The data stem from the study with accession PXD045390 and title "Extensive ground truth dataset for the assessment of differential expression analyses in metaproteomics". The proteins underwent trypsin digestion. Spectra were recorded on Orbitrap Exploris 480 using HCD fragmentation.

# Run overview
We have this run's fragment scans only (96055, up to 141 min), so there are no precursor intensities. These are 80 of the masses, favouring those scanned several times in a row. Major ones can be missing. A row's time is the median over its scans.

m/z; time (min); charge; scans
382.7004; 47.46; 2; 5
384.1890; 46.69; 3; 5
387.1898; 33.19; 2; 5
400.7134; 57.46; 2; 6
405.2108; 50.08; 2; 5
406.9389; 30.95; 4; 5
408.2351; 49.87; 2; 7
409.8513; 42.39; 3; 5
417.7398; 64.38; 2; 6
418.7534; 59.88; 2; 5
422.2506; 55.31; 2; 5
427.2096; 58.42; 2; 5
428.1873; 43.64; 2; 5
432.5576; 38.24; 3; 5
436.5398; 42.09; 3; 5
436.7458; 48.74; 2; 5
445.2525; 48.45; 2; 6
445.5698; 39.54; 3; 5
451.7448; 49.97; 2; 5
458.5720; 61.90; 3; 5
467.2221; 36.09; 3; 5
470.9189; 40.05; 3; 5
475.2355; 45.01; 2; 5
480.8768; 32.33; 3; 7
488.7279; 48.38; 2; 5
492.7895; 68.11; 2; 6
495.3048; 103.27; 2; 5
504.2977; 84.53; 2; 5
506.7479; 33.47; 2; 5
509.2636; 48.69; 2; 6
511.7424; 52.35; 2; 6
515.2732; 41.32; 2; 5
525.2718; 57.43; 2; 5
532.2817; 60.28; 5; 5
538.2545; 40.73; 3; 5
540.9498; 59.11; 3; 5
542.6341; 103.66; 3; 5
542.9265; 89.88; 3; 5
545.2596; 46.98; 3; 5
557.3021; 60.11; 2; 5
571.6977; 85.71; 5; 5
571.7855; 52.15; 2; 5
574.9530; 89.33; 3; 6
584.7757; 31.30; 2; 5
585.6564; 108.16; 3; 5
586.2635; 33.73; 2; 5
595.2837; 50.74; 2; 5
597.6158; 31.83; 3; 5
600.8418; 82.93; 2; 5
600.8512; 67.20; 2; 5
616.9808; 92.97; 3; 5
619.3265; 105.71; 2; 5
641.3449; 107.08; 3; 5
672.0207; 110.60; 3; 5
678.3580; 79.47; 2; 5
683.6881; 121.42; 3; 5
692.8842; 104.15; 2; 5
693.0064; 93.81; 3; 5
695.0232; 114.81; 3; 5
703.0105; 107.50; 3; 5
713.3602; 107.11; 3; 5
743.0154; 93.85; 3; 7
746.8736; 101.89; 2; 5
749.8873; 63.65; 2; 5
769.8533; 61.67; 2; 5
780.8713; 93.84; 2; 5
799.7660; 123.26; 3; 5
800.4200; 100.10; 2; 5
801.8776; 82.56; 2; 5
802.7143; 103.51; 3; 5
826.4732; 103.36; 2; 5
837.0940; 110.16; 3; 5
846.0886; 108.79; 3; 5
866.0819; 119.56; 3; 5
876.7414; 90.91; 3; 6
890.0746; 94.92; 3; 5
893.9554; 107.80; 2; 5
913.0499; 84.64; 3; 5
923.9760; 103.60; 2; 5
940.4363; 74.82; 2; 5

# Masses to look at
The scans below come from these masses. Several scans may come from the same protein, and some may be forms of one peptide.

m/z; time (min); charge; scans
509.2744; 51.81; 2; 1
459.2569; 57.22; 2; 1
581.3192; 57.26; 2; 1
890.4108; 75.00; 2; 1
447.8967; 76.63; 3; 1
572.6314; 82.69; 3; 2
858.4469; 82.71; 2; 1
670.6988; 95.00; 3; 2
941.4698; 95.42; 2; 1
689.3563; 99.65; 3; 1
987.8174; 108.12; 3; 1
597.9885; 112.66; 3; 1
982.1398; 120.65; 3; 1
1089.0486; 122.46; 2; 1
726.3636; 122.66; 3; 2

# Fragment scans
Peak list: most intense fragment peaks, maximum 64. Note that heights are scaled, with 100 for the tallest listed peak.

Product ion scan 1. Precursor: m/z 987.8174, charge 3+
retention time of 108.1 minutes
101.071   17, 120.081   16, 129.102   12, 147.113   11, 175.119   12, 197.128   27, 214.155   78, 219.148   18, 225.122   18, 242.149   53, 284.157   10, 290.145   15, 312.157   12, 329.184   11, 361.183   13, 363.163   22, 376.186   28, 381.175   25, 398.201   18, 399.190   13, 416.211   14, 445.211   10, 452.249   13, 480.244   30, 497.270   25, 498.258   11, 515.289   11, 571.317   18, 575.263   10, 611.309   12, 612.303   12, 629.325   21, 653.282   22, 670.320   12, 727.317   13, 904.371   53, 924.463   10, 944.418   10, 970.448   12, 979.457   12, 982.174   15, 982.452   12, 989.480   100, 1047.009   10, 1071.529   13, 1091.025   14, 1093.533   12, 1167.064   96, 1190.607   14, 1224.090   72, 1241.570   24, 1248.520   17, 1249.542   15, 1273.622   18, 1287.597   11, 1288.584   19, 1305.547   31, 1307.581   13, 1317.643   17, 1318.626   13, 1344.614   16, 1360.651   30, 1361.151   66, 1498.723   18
Assignments: y13 (1498.72), y21++ (1167.06), y22++ (1224.09), y23++ (1273.62), y25++ (1360.65), b2 (242.15), b3 (329.18), b4 (416.21), b5 (515.29), b6 (629.33), b2-NH3 (225.12), b3-NH3 (312.16), b4-H2O (398.20), b4-NH3 (399.19), b5-H2O (497.27), b5-NH3 (498.26), b6-H2O (611.31), b6-NH3 (612.30), a1 (101.07), a2 (214.16), Imm-F (120.08), y25++ iso1 (1361.15)
Interpretation: QLSSVNPGSTSYEIRPFYVFRPGDASS, possible

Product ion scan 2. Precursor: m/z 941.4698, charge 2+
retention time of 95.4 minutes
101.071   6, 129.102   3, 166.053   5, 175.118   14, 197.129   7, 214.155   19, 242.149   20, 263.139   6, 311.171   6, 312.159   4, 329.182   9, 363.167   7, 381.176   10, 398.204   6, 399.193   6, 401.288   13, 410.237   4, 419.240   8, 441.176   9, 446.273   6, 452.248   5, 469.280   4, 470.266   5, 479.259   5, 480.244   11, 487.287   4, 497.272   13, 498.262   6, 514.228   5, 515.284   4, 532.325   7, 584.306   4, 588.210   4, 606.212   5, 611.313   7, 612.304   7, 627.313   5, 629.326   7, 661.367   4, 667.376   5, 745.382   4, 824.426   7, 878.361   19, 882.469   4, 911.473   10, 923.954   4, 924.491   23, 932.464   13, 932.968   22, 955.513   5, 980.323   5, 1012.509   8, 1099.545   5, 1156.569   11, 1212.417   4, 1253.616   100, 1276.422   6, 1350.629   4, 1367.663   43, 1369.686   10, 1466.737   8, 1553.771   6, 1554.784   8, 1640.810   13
Assignments: y2 (263.14), y3 (419.24), y4 (532.33), y5 (661.37), y6 (824.43), y7 (911.47), y8 (1012.51), y9 (1099.55), y10 (1156.57), y11 (1253.62), y11++ (627.31), y12 (1367.66), y13 (1466.74), y14 (1553.77), y15 (1640.81), b2 (242.15), b3 (329.18), b5 (515.28), b6 (629.33), b13 (1350.63), b3-H2O (311.17), b3-NH3 (312.16), b4-H2O (398.20), b4-NH3 (399.19), b5-H2O (497.27), b5-NH3 (498.26), b6-H2O (611.31), b6-NH3 (612.30), a1 (101.07), a2 (214.16), a5 (487.29), precursor-H2O++ (932.46), precursor-NH3++ (932.97), y14 iso1 (1554.78)
Interpretation: QLSSVNPGSTSYEIRPF, confident

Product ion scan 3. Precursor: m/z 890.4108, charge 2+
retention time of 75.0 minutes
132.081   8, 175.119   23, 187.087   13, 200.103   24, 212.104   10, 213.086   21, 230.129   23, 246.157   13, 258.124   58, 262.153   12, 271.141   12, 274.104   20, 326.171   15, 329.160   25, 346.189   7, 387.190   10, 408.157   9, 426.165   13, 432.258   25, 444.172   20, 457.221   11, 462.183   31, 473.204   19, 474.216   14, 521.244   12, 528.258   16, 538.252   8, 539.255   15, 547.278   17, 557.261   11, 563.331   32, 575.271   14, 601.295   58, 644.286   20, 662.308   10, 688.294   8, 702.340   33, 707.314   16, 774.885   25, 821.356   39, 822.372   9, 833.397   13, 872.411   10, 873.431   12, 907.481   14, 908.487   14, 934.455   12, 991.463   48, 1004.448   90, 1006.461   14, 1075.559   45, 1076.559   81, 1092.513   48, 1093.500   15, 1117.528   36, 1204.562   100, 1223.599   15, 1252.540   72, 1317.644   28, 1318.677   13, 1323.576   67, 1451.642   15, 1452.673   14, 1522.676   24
Assignments: y1 (175.12), y2 (246.16), y5 (601.30), y6 (702.34), y7 (833.40), y9 (1004.45), y10 (1117.53), y11 (1204.56), y12 (1317.64), b5 (462.18), b6 (575.27), b7 (662.31), b5-H2O (444.17), b6-H2O (557.26), b7-H2O (644.29), b9-NH3 (872.41), internal SGE (274.10), internal SGEI (387.19)
Interpretation: STSGEISINGMTPEEAR selected as M+1, confident

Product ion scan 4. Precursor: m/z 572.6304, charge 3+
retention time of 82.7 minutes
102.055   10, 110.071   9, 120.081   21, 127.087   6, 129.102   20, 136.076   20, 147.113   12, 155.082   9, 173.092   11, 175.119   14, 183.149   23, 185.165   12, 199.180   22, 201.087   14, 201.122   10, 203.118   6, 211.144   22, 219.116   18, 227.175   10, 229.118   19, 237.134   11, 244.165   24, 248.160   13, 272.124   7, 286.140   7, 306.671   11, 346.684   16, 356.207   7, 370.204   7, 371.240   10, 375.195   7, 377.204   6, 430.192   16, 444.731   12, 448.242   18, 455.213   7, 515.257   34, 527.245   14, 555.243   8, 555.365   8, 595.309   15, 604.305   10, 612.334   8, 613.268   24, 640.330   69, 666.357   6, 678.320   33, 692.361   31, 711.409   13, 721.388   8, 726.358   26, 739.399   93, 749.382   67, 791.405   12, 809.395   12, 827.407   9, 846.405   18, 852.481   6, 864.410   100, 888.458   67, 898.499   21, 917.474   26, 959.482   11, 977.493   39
Assignments: y1 (147.11), y2 (248.16), y3 (377.20), y4 (448.24), y5 (595.31), y6 (692.36), y6++ (346.68), y7 (749.38), y7++ (375.20), y8 (864.41), y9 (977.49), b4 (430.19), b5 (527.25), b6 (640.33), b7 (739.40), b7++ (370.20), b8 (852.48), y1-H2O (129.10), y8-H2O (846.41), y9-H2O (959.48), b7-H2O (721.39), b14-NH3++ (726.36), a6 (612.33), a7 (711.41), internal GP-CO (127.09), internal GP (155.08), internal AE-CO (173.09), internal PL-CO (183.15), internal AE (201.09), internal ID-CO (201.12), internal PL (211.14), internal ID (229.12), internal IDG (286.14), internal DEPL (455.21), Imm-E (102.06), Imm-F (120.08)
Interpretation: GKDEPLVIDGPFAETK, confident
Likely also present: VHFDNLTPLYPNER (3+), giving y1 (175.12), b2 (237.13), y4 (515.26), y5 (678.32), y6 (791.41), b7 (827.41), y7 (888.46)

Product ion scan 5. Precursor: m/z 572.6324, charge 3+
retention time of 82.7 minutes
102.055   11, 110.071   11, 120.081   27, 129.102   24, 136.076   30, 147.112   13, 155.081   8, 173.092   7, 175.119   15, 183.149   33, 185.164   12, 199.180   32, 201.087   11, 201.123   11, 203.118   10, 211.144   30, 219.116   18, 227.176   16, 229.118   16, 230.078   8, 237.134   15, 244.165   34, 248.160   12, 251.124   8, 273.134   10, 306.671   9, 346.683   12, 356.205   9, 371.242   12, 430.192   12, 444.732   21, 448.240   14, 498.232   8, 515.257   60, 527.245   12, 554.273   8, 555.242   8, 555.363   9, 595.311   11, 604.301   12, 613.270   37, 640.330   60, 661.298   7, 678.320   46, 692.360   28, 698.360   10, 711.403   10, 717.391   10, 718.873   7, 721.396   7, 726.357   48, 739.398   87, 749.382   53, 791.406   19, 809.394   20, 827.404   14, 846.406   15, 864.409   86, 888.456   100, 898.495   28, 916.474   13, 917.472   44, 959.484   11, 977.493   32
The same precursor as scan 4 and at about the same time. The peaks in common include scan 4's y2, y4, y5, y6, y6++, y7, y8 and y9.
Assignments: y1 (147.11), y2 (248.16), y4 (448.24), y5 (595.31), y6 (692.36), y6++ (346.68), y7 (749.38), y8 (864.41), y9 (977.49), b4 (430.19), b5 (527.25), b6 (640.33), b7 (739.40), y1-H2O (129.10), y8-H2O (846.41), y9-H2O (959.48), b14-NH3++ (726.36), a7 (711.40), Imm-E (102.06), Imm-F (120.08)
Interpretation: GKDEPLVIDGPFAETK, confident
Likely also present: VHFDNLTPLYPNER (3+), giving y1 (175.12), b2 (237.13), y4 (515.26), b5 (613.27), y5 (678.32), y6 (791.41), b7 (827.40), y7 (888.46)

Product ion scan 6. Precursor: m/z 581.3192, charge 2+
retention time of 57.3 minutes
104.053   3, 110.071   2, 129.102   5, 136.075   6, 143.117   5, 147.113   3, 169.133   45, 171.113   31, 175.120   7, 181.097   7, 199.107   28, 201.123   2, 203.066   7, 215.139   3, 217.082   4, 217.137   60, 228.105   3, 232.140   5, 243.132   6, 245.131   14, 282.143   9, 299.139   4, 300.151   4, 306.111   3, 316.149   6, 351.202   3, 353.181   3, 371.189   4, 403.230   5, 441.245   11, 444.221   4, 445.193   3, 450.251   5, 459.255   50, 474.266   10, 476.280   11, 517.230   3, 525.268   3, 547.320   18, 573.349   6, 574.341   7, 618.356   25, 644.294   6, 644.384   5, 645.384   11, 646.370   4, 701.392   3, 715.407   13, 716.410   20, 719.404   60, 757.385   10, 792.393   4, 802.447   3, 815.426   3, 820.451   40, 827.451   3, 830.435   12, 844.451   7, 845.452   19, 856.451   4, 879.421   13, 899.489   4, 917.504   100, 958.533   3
Assignments: y1 (175.12), y4 (476.28), y5 (547.32), y6 (618.36), y7 (719.40), y8 (820.45), y9 (917.50), y9++ (459.26), b2 (245.13), y7-H2O (701.39), y7-H2O++ (351.20), y8-H2O (802.45), y9-H2O (899.49), y9-H2O++ (450.25), a2 (217.14), internal PT-CO (171.11), internal PT-H2O (181.10), internal PT (199.11), internal TV (201.12), internal PTTA (371.19), Imm-M (104.05)
Interpretation: LMPTTAATTVR, confident
Likely also present: SDIEAAVAGGAAK (2+), giving y1 (147.11), b2 (203.07), b3 (316.15), y5 (403.23), b4 (445.19), y6 (474.27), y9 (715.41), y10 (844.45)

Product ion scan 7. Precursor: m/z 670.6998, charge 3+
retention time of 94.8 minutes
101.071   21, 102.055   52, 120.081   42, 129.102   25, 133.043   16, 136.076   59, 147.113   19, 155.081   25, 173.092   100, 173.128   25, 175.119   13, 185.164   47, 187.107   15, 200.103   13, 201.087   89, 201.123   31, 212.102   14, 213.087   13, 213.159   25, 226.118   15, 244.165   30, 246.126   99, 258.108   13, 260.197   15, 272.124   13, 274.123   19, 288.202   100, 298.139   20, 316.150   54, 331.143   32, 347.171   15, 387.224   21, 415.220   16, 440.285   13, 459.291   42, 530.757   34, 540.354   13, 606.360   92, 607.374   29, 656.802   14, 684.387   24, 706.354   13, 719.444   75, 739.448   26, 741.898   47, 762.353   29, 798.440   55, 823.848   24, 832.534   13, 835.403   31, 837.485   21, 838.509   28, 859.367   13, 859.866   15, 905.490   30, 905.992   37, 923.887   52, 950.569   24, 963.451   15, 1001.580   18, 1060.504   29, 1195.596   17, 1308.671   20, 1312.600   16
Assignments: y1 (175.12), y2 (288.20), y12++ (684.39), y13++ (741.90), y14++ (798.44), y16++ (905.49), b2 (201.12), b3 (316.15), b4 (415.22), b3-H2O (298.14), a2 (173.13), a4 (387.22), Imm-E (102.06), y16++ iso1 (905.99)
Interpretation: VTDVIDSTLPAERPLDIR, probable

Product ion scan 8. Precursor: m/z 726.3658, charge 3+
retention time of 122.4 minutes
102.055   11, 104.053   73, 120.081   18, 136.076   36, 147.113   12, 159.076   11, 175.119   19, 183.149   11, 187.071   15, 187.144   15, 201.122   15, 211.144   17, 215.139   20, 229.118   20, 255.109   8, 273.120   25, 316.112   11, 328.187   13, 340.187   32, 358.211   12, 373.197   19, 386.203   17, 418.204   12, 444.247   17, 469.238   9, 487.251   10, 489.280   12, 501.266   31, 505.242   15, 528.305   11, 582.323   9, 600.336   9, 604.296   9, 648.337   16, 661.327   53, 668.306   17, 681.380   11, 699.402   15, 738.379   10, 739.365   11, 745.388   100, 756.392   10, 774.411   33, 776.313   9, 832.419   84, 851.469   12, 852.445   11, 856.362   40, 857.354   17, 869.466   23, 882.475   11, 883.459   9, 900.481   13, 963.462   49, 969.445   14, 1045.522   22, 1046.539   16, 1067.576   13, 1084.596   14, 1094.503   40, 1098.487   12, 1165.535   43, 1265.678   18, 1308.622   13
Assignments: y1 (175.12), y4 (418.20), y5 (505.24), y6 (668.31), y8 (856.36), y9 (969.45), y10 (1098.49), y12 (1308.62), b2 (215.14), b7 (756.39), b8 (869.47), y2-NH3 (273.12), b7-H2O (738.38), b7-NH3 (739.37), b8-H2O (851.47), b8-NH3 (852.45), a2 (187.14), internal PLE (340.19), Imm-E (102.06), Imm-M (104.05), Imm-Y (136.08)
Interpretation: TIENNIALPLEIMGYSGADR, confident
Likely also present: VEVVTPEDYVGDVIGDLNSR (3+), giving b2 (229.12), b3 (328.19), y4 (489.28), b5 (528.31), y6 (661.33), y7 (774.41), y10 (1045.52)

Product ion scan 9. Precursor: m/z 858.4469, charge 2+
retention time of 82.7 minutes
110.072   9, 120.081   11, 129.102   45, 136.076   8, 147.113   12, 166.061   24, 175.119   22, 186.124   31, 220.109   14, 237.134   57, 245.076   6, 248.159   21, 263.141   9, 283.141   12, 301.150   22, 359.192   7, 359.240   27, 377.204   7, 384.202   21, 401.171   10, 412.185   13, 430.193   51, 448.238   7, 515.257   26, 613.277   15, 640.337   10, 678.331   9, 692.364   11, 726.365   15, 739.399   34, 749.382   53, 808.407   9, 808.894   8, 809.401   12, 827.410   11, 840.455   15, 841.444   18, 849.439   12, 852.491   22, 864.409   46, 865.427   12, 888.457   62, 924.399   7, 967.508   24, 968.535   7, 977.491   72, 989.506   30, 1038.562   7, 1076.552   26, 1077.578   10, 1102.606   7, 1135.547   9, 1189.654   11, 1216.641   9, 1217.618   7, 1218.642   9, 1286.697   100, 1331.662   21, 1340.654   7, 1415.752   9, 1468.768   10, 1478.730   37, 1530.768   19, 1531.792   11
The same neutral mass as scan 5, at another charge and at about the same time. The peaks in common include scan 5's b7, y1, y2, y4, y6, y7, y8 and y9.
Assignments: y1 (147.11), y2 (248.16), y3 (377.20), y4 (448.24), y6 (692.36), y7 (749.38), y8 (864.41), y9 (977.49), y10 (1076.55), y11 (1189.65), y12 (1286.70), y13 (1415.75), y14 (1530.77), b2 (186.12), b3 (301.15), b4 (430.19), b6 (640.34), b7 (739.40), b8 (852.49), b9 (967.51), y1-H2O (129.10), y3-H2O (359.19), b3-H2O (283.14), b4-H2O (412.19), b14-NH3++ (726.37), precursor-H2O++ (849.44), internal DE (245.08), Imm-F (120.08)
Interpretation: GKDEPLVIDGPFAETK, confident
Likely also present: VHFDNLTPLYPNER (2+), giving y1 (175.12), b2 (237.13), b3 (384.20), y4 (515.26), b5 (613.28), b7 (827.41), y7 (888.46), y8 (989.51), y11 (1331.66), y12 (1478.73)

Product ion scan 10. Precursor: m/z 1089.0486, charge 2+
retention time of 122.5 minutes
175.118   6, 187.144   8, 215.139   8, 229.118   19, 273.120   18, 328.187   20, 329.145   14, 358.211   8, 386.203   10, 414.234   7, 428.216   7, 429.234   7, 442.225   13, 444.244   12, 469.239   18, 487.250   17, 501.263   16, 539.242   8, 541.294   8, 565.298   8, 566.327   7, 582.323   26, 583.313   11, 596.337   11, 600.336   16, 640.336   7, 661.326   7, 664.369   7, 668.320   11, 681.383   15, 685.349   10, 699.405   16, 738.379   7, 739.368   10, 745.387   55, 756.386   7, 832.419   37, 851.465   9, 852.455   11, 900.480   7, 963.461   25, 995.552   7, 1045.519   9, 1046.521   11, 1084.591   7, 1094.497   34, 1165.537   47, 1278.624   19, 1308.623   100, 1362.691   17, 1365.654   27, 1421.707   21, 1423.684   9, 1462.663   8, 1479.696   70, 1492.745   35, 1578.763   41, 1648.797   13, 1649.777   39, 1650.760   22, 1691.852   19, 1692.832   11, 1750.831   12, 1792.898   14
Same neutral mass as scan 8, at another charge and at about the same time. The peaks in common include that scan's b2, b7, y1 and y12.
Assignments: y1 (175.12), y12 (1308.62), y13 (1421.71), y14 (1492.75), b2 (215.14), b6 (685.35), b7 (756.39), y2-NH3 (273.12), b6-NH3 (668.32), b7-H2O (738.38), b7-NH3 (739.37), b8-H2O (851.47), a2 (187.14)
Interpretation: TIENNIALPLEIMGYSGADR, probable

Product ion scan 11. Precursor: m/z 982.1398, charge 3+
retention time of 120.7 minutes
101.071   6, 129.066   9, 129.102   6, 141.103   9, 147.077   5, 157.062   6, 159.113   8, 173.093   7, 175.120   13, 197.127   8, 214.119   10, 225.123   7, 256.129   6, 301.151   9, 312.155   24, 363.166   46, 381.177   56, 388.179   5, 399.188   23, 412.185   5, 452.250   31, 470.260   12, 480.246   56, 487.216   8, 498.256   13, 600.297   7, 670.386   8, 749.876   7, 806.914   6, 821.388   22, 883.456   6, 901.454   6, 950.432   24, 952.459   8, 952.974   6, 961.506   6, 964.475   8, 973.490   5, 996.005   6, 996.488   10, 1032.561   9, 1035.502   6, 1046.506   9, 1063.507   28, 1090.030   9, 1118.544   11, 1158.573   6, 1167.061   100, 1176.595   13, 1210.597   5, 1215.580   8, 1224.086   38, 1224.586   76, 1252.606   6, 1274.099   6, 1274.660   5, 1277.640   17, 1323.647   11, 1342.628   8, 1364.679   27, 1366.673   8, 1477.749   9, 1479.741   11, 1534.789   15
Assignments: y12 (1342.63), y13++ (749.88), y16++ (952.46), y17++ (996.01), y18++ (1046.51), y19++ (1090.03), y20++ (1118.54), y21++ (1167.06), y22++ (1224.09), b2 (225.12), b3 (312.16), b4 (399.19), b5 (498.26), y21-NH3++ (1158.57), y22-NH3++ (1215.58), b4-H2O (381.18), b5-H2O (480.25), b18-H2O++ (996.49), b23-H2O++ (1274.66), a2 (197.13), a5 (470.26), internal VN (214.12), internal SVN (301.15), Imm-Q (101.07), y22++ iso1 (1224.59)
Interpretation: (-17.03)-QLSSVNPGSTSYEIRPFYVFRPGDASS, probable
Likely also present: ATADAGLSTLIEGVEMTER (2+), giving b2 (173.09), y1 (175.12), b6 (487.22), b7 (600.30), y9 (1063.51), y10 (1176.60), y11 (1277.64), y12 (1364.68), y13 (1477.75)

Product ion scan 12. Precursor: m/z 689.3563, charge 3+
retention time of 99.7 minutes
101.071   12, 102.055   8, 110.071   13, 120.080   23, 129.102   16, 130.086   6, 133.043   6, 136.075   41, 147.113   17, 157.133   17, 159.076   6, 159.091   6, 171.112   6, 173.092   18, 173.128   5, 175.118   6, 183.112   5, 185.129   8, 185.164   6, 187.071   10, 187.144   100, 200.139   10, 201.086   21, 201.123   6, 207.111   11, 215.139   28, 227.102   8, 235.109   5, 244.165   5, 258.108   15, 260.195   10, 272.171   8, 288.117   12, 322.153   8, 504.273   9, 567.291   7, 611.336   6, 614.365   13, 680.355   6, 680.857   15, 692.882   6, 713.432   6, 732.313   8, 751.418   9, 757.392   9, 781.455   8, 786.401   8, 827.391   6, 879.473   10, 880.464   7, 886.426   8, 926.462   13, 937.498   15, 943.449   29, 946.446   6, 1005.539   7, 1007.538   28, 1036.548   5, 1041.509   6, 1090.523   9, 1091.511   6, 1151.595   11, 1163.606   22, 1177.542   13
Assignments: y1 (147.11), y5 (611.34), y9 (1007.54), y9++ (504.27), y16++ (926.46), b2 (215.14), b8 (946.45), y1-H2O (129.10), y1-NH3 (130.09), y3-H2O++ (159.09), b9-H2O (1041.51), a2 (187.14), Imm-E (102.06), Imm-H (110.07), Imm-F (120.08), Imm-C(cam) (133.04), Imm-Y (136.08)
Interpretation: TIC(+57.02)FVTHSIPEAVYLSTK, probable
Likely also present: GEALEQAIAYWK (2+), giving b2 (187.07), b3 (258.11), y4 (567.29), y6 (751.42), y7 (879.47)

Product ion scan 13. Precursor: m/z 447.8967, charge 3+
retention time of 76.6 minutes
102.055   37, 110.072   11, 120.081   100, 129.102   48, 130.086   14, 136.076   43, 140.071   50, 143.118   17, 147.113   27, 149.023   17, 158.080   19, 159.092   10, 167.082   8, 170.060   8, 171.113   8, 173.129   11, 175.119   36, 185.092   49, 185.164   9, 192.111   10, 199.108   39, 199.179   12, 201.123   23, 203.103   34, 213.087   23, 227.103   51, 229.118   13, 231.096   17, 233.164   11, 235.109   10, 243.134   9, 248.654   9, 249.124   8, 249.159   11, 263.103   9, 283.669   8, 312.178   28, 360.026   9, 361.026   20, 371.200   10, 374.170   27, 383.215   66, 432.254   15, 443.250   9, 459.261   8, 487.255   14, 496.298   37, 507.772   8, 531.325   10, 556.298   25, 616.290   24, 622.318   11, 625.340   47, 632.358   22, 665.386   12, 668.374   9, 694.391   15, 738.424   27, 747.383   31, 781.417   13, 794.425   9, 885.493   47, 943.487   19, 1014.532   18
Assignments: y1 (175.12), y2 (312.18), y3 (383.22), y3++ (192.11), y4 (496.30), y4++ (248.65), y5 (625.34), y6 (738.42), y7 (885.49), y7++ (443.25), y8 (1014.53), y8++ (507.77), y9++ (556.30), y9+++ (371.20), b2 (231.10), b2-H2O (213.09), a1 (102.06), a2 (203.10), internal TP-CO (171.11), internal TP (199.11), internal PE (227.10), internal LE (243.13), internal PEF (374.17), internal PEFL (487.26), Imm-H (110.07), Imm-F (120.08)
Interpretation: ETPEFLEIAHR, confident

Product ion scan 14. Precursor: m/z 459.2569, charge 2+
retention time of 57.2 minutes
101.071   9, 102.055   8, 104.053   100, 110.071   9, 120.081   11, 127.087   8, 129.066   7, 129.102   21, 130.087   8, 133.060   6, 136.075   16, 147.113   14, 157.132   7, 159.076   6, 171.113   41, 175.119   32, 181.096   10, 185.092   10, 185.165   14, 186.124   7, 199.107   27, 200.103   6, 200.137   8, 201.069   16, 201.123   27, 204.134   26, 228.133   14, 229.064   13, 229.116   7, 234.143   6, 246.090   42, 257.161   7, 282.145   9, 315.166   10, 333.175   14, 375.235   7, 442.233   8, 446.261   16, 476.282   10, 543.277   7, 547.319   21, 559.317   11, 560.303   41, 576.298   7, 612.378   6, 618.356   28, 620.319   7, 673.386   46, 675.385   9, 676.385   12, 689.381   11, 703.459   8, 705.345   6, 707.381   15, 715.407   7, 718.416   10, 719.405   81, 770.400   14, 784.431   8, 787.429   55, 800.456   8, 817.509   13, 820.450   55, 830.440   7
Compared with scan 6, the neutral mass is about 244.12 Da lighter. The peaks in common include that scan's y1, y4, y5, y6, y7 and y8.
Assignments: y1 (175.12), y3 (375.24), y4 (476.28), y5 (547.32), y6 (618.36), y7 (719.41), y8 (820.45), b2 (199.11), b5 (442.23), b6 (543.28), y2-NH3 (257.16), b2-H2O (181.10), b3-H2O (282.15), a2 (171.11)
Interpretation: PTTAATTVR, confident

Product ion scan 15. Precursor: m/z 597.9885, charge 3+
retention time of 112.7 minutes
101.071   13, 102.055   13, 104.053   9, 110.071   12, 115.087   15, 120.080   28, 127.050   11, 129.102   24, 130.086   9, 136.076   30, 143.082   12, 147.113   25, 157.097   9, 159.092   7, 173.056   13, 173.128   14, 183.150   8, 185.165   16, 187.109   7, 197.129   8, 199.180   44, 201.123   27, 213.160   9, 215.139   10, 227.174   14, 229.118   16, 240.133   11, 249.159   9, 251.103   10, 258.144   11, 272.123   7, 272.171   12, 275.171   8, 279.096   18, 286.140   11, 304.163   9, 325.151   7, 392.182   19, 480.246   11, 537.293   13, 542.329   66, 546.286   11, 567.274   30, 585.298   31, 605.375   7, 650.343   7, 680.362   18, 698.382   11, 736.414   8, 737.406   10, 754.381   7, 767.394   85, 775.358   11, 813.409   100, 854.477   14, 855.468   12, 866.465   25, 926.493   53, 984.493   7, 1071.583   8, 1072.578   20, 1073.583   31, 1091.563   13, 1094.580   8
Assignments: y1 (147.11), y4 (480.25), y5 (567.27), y6 (680.36), y7 (767.39), y8 (866.47), y10 (1094.58), b5 (585.30), b6 (698.38), b7 (813.41), b8 (926.49), y1-H2O (129.10), y1-NH3 (130.09), y2-H2O (258.14), Imm-E (102.06), Imm-F (120.08)
Interpretation: RIDEALDLVSLSGFEK, confident

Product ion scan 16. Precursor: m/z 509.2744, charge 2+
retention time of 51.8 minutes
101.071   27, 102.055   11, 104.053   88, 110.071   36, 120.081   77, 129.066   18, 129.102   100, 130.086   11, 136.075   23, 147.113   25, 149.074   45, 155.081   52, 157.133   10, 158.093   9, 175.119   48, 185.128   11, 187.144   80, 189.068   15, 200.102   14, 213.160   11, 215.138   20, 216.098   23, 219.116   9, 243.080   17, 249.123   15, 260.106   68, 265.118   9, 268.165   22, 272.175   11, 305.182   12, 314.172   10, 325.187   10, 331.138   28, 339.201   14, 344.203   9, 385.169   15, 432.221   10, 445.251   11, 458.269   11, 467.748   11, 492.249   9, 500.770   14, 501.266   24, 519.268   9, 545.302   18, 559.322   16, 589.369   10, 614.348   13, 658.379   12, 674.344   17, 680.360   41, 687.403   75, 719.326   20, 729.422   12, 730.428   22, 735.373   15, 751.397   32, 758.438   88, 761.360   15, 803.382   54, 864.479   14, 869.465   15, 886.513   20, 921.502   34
Assignments: y1 (147.11), y3 (305.18), y7 (687.40), y7++ (344.20), y8 (758.44), b2 (260.11), y1-H2O (129.10), y1-NH3 (130.09), y9-NH3 (869.47), b2-NH3 (243.08), Imm-Q (101.07), Imm-M (104.05)
Interpretation: MQAPSVVSAK, confident

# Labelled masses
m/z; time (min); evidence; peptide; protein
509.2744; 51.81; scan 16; MQAPSVVSAK; ATP-binding component of ABC transporter (Q1MCX1)
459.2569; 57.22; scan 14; PTTAATTVR; YCII-related domain-containing protein (Q1MDC5)
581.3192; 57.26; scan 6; LMPTTAATTVR; YCII-related domain-containing protein (Q1MDC5)
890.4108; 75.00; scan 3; STSGEISINGMTPEEAR selected as M+1; ATP-binding component of ABC transporter (Q1MCX1)
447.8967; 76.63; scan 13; ETPEFLEIAHR; ATP-binding component of ABC transporter (Q1MCX1)
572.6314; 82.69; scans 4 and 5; GKDEPLVIDGPFAETK; YCII-related domain-containing protein (Q1MDC5)
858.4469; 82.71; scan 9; GKDEPLVIDGPFAETK; YCII-related domain-containing protein (Q1MDC5)
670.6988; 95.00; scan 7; VTDVIDSTLPAERPLDIR; ATP-binding component of ABC transporter (Q1MCX1)
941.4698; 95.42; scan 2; QLSSVNPGSTSYEIRPF; YCII-related domain-containing protein (Q1MDC5)
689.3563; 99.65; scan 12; TIC(+57.02)FVTHSIPEAVYLSTK; ATP-binding component of ABC transporter (Q1MCX1)
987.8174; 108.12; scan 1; QLSSVNPGSTSYEIRPFYVFRPGDASS (uncertain); YCII-related domain-containing protein (Q1MDC5), if the peptide is right
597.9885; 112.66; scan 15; RIDEALDLVSLSGFEK; ATP-binding component of ABC transporter (Q1MCX1)
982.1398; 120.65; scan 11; (-17.03)-QLSSVNPGSTSYEIRPFYVFRPGDASS; YCII-related domain-containing protein (Q1MDC5)
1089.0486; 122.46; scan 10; TIENNIALPLEIMGYSGADR; ATP-binding component of ABC transporter (Q1MCX1)
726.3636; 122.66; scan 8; TIENNIALPLEIMGYSGADR; ATP-binding component of ABC transporter (Q1MCX1)

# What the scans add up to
- Scans 2, 4, 5, 6, 9, 11 and 14: 5 peptides of YCII-related domain-containing protein (RL3564, Q1MDC5, Rhizobium johnstonii). These scans cover residues 48-58, 60-75 and 98-124 of its 124 residues. Scan 1 may belong here too.
- Scans 3, 7, 8, 10, 12, 13, 15 and 16: 7 peptides of ATP-binding component of ABC transporter (RL3720, Q1MCX1, Rhizobium johnstonii). These scans cover residues 2-11, 63-79, 98-117, 120-135, 193-210 and 221-249 of its 259 residues.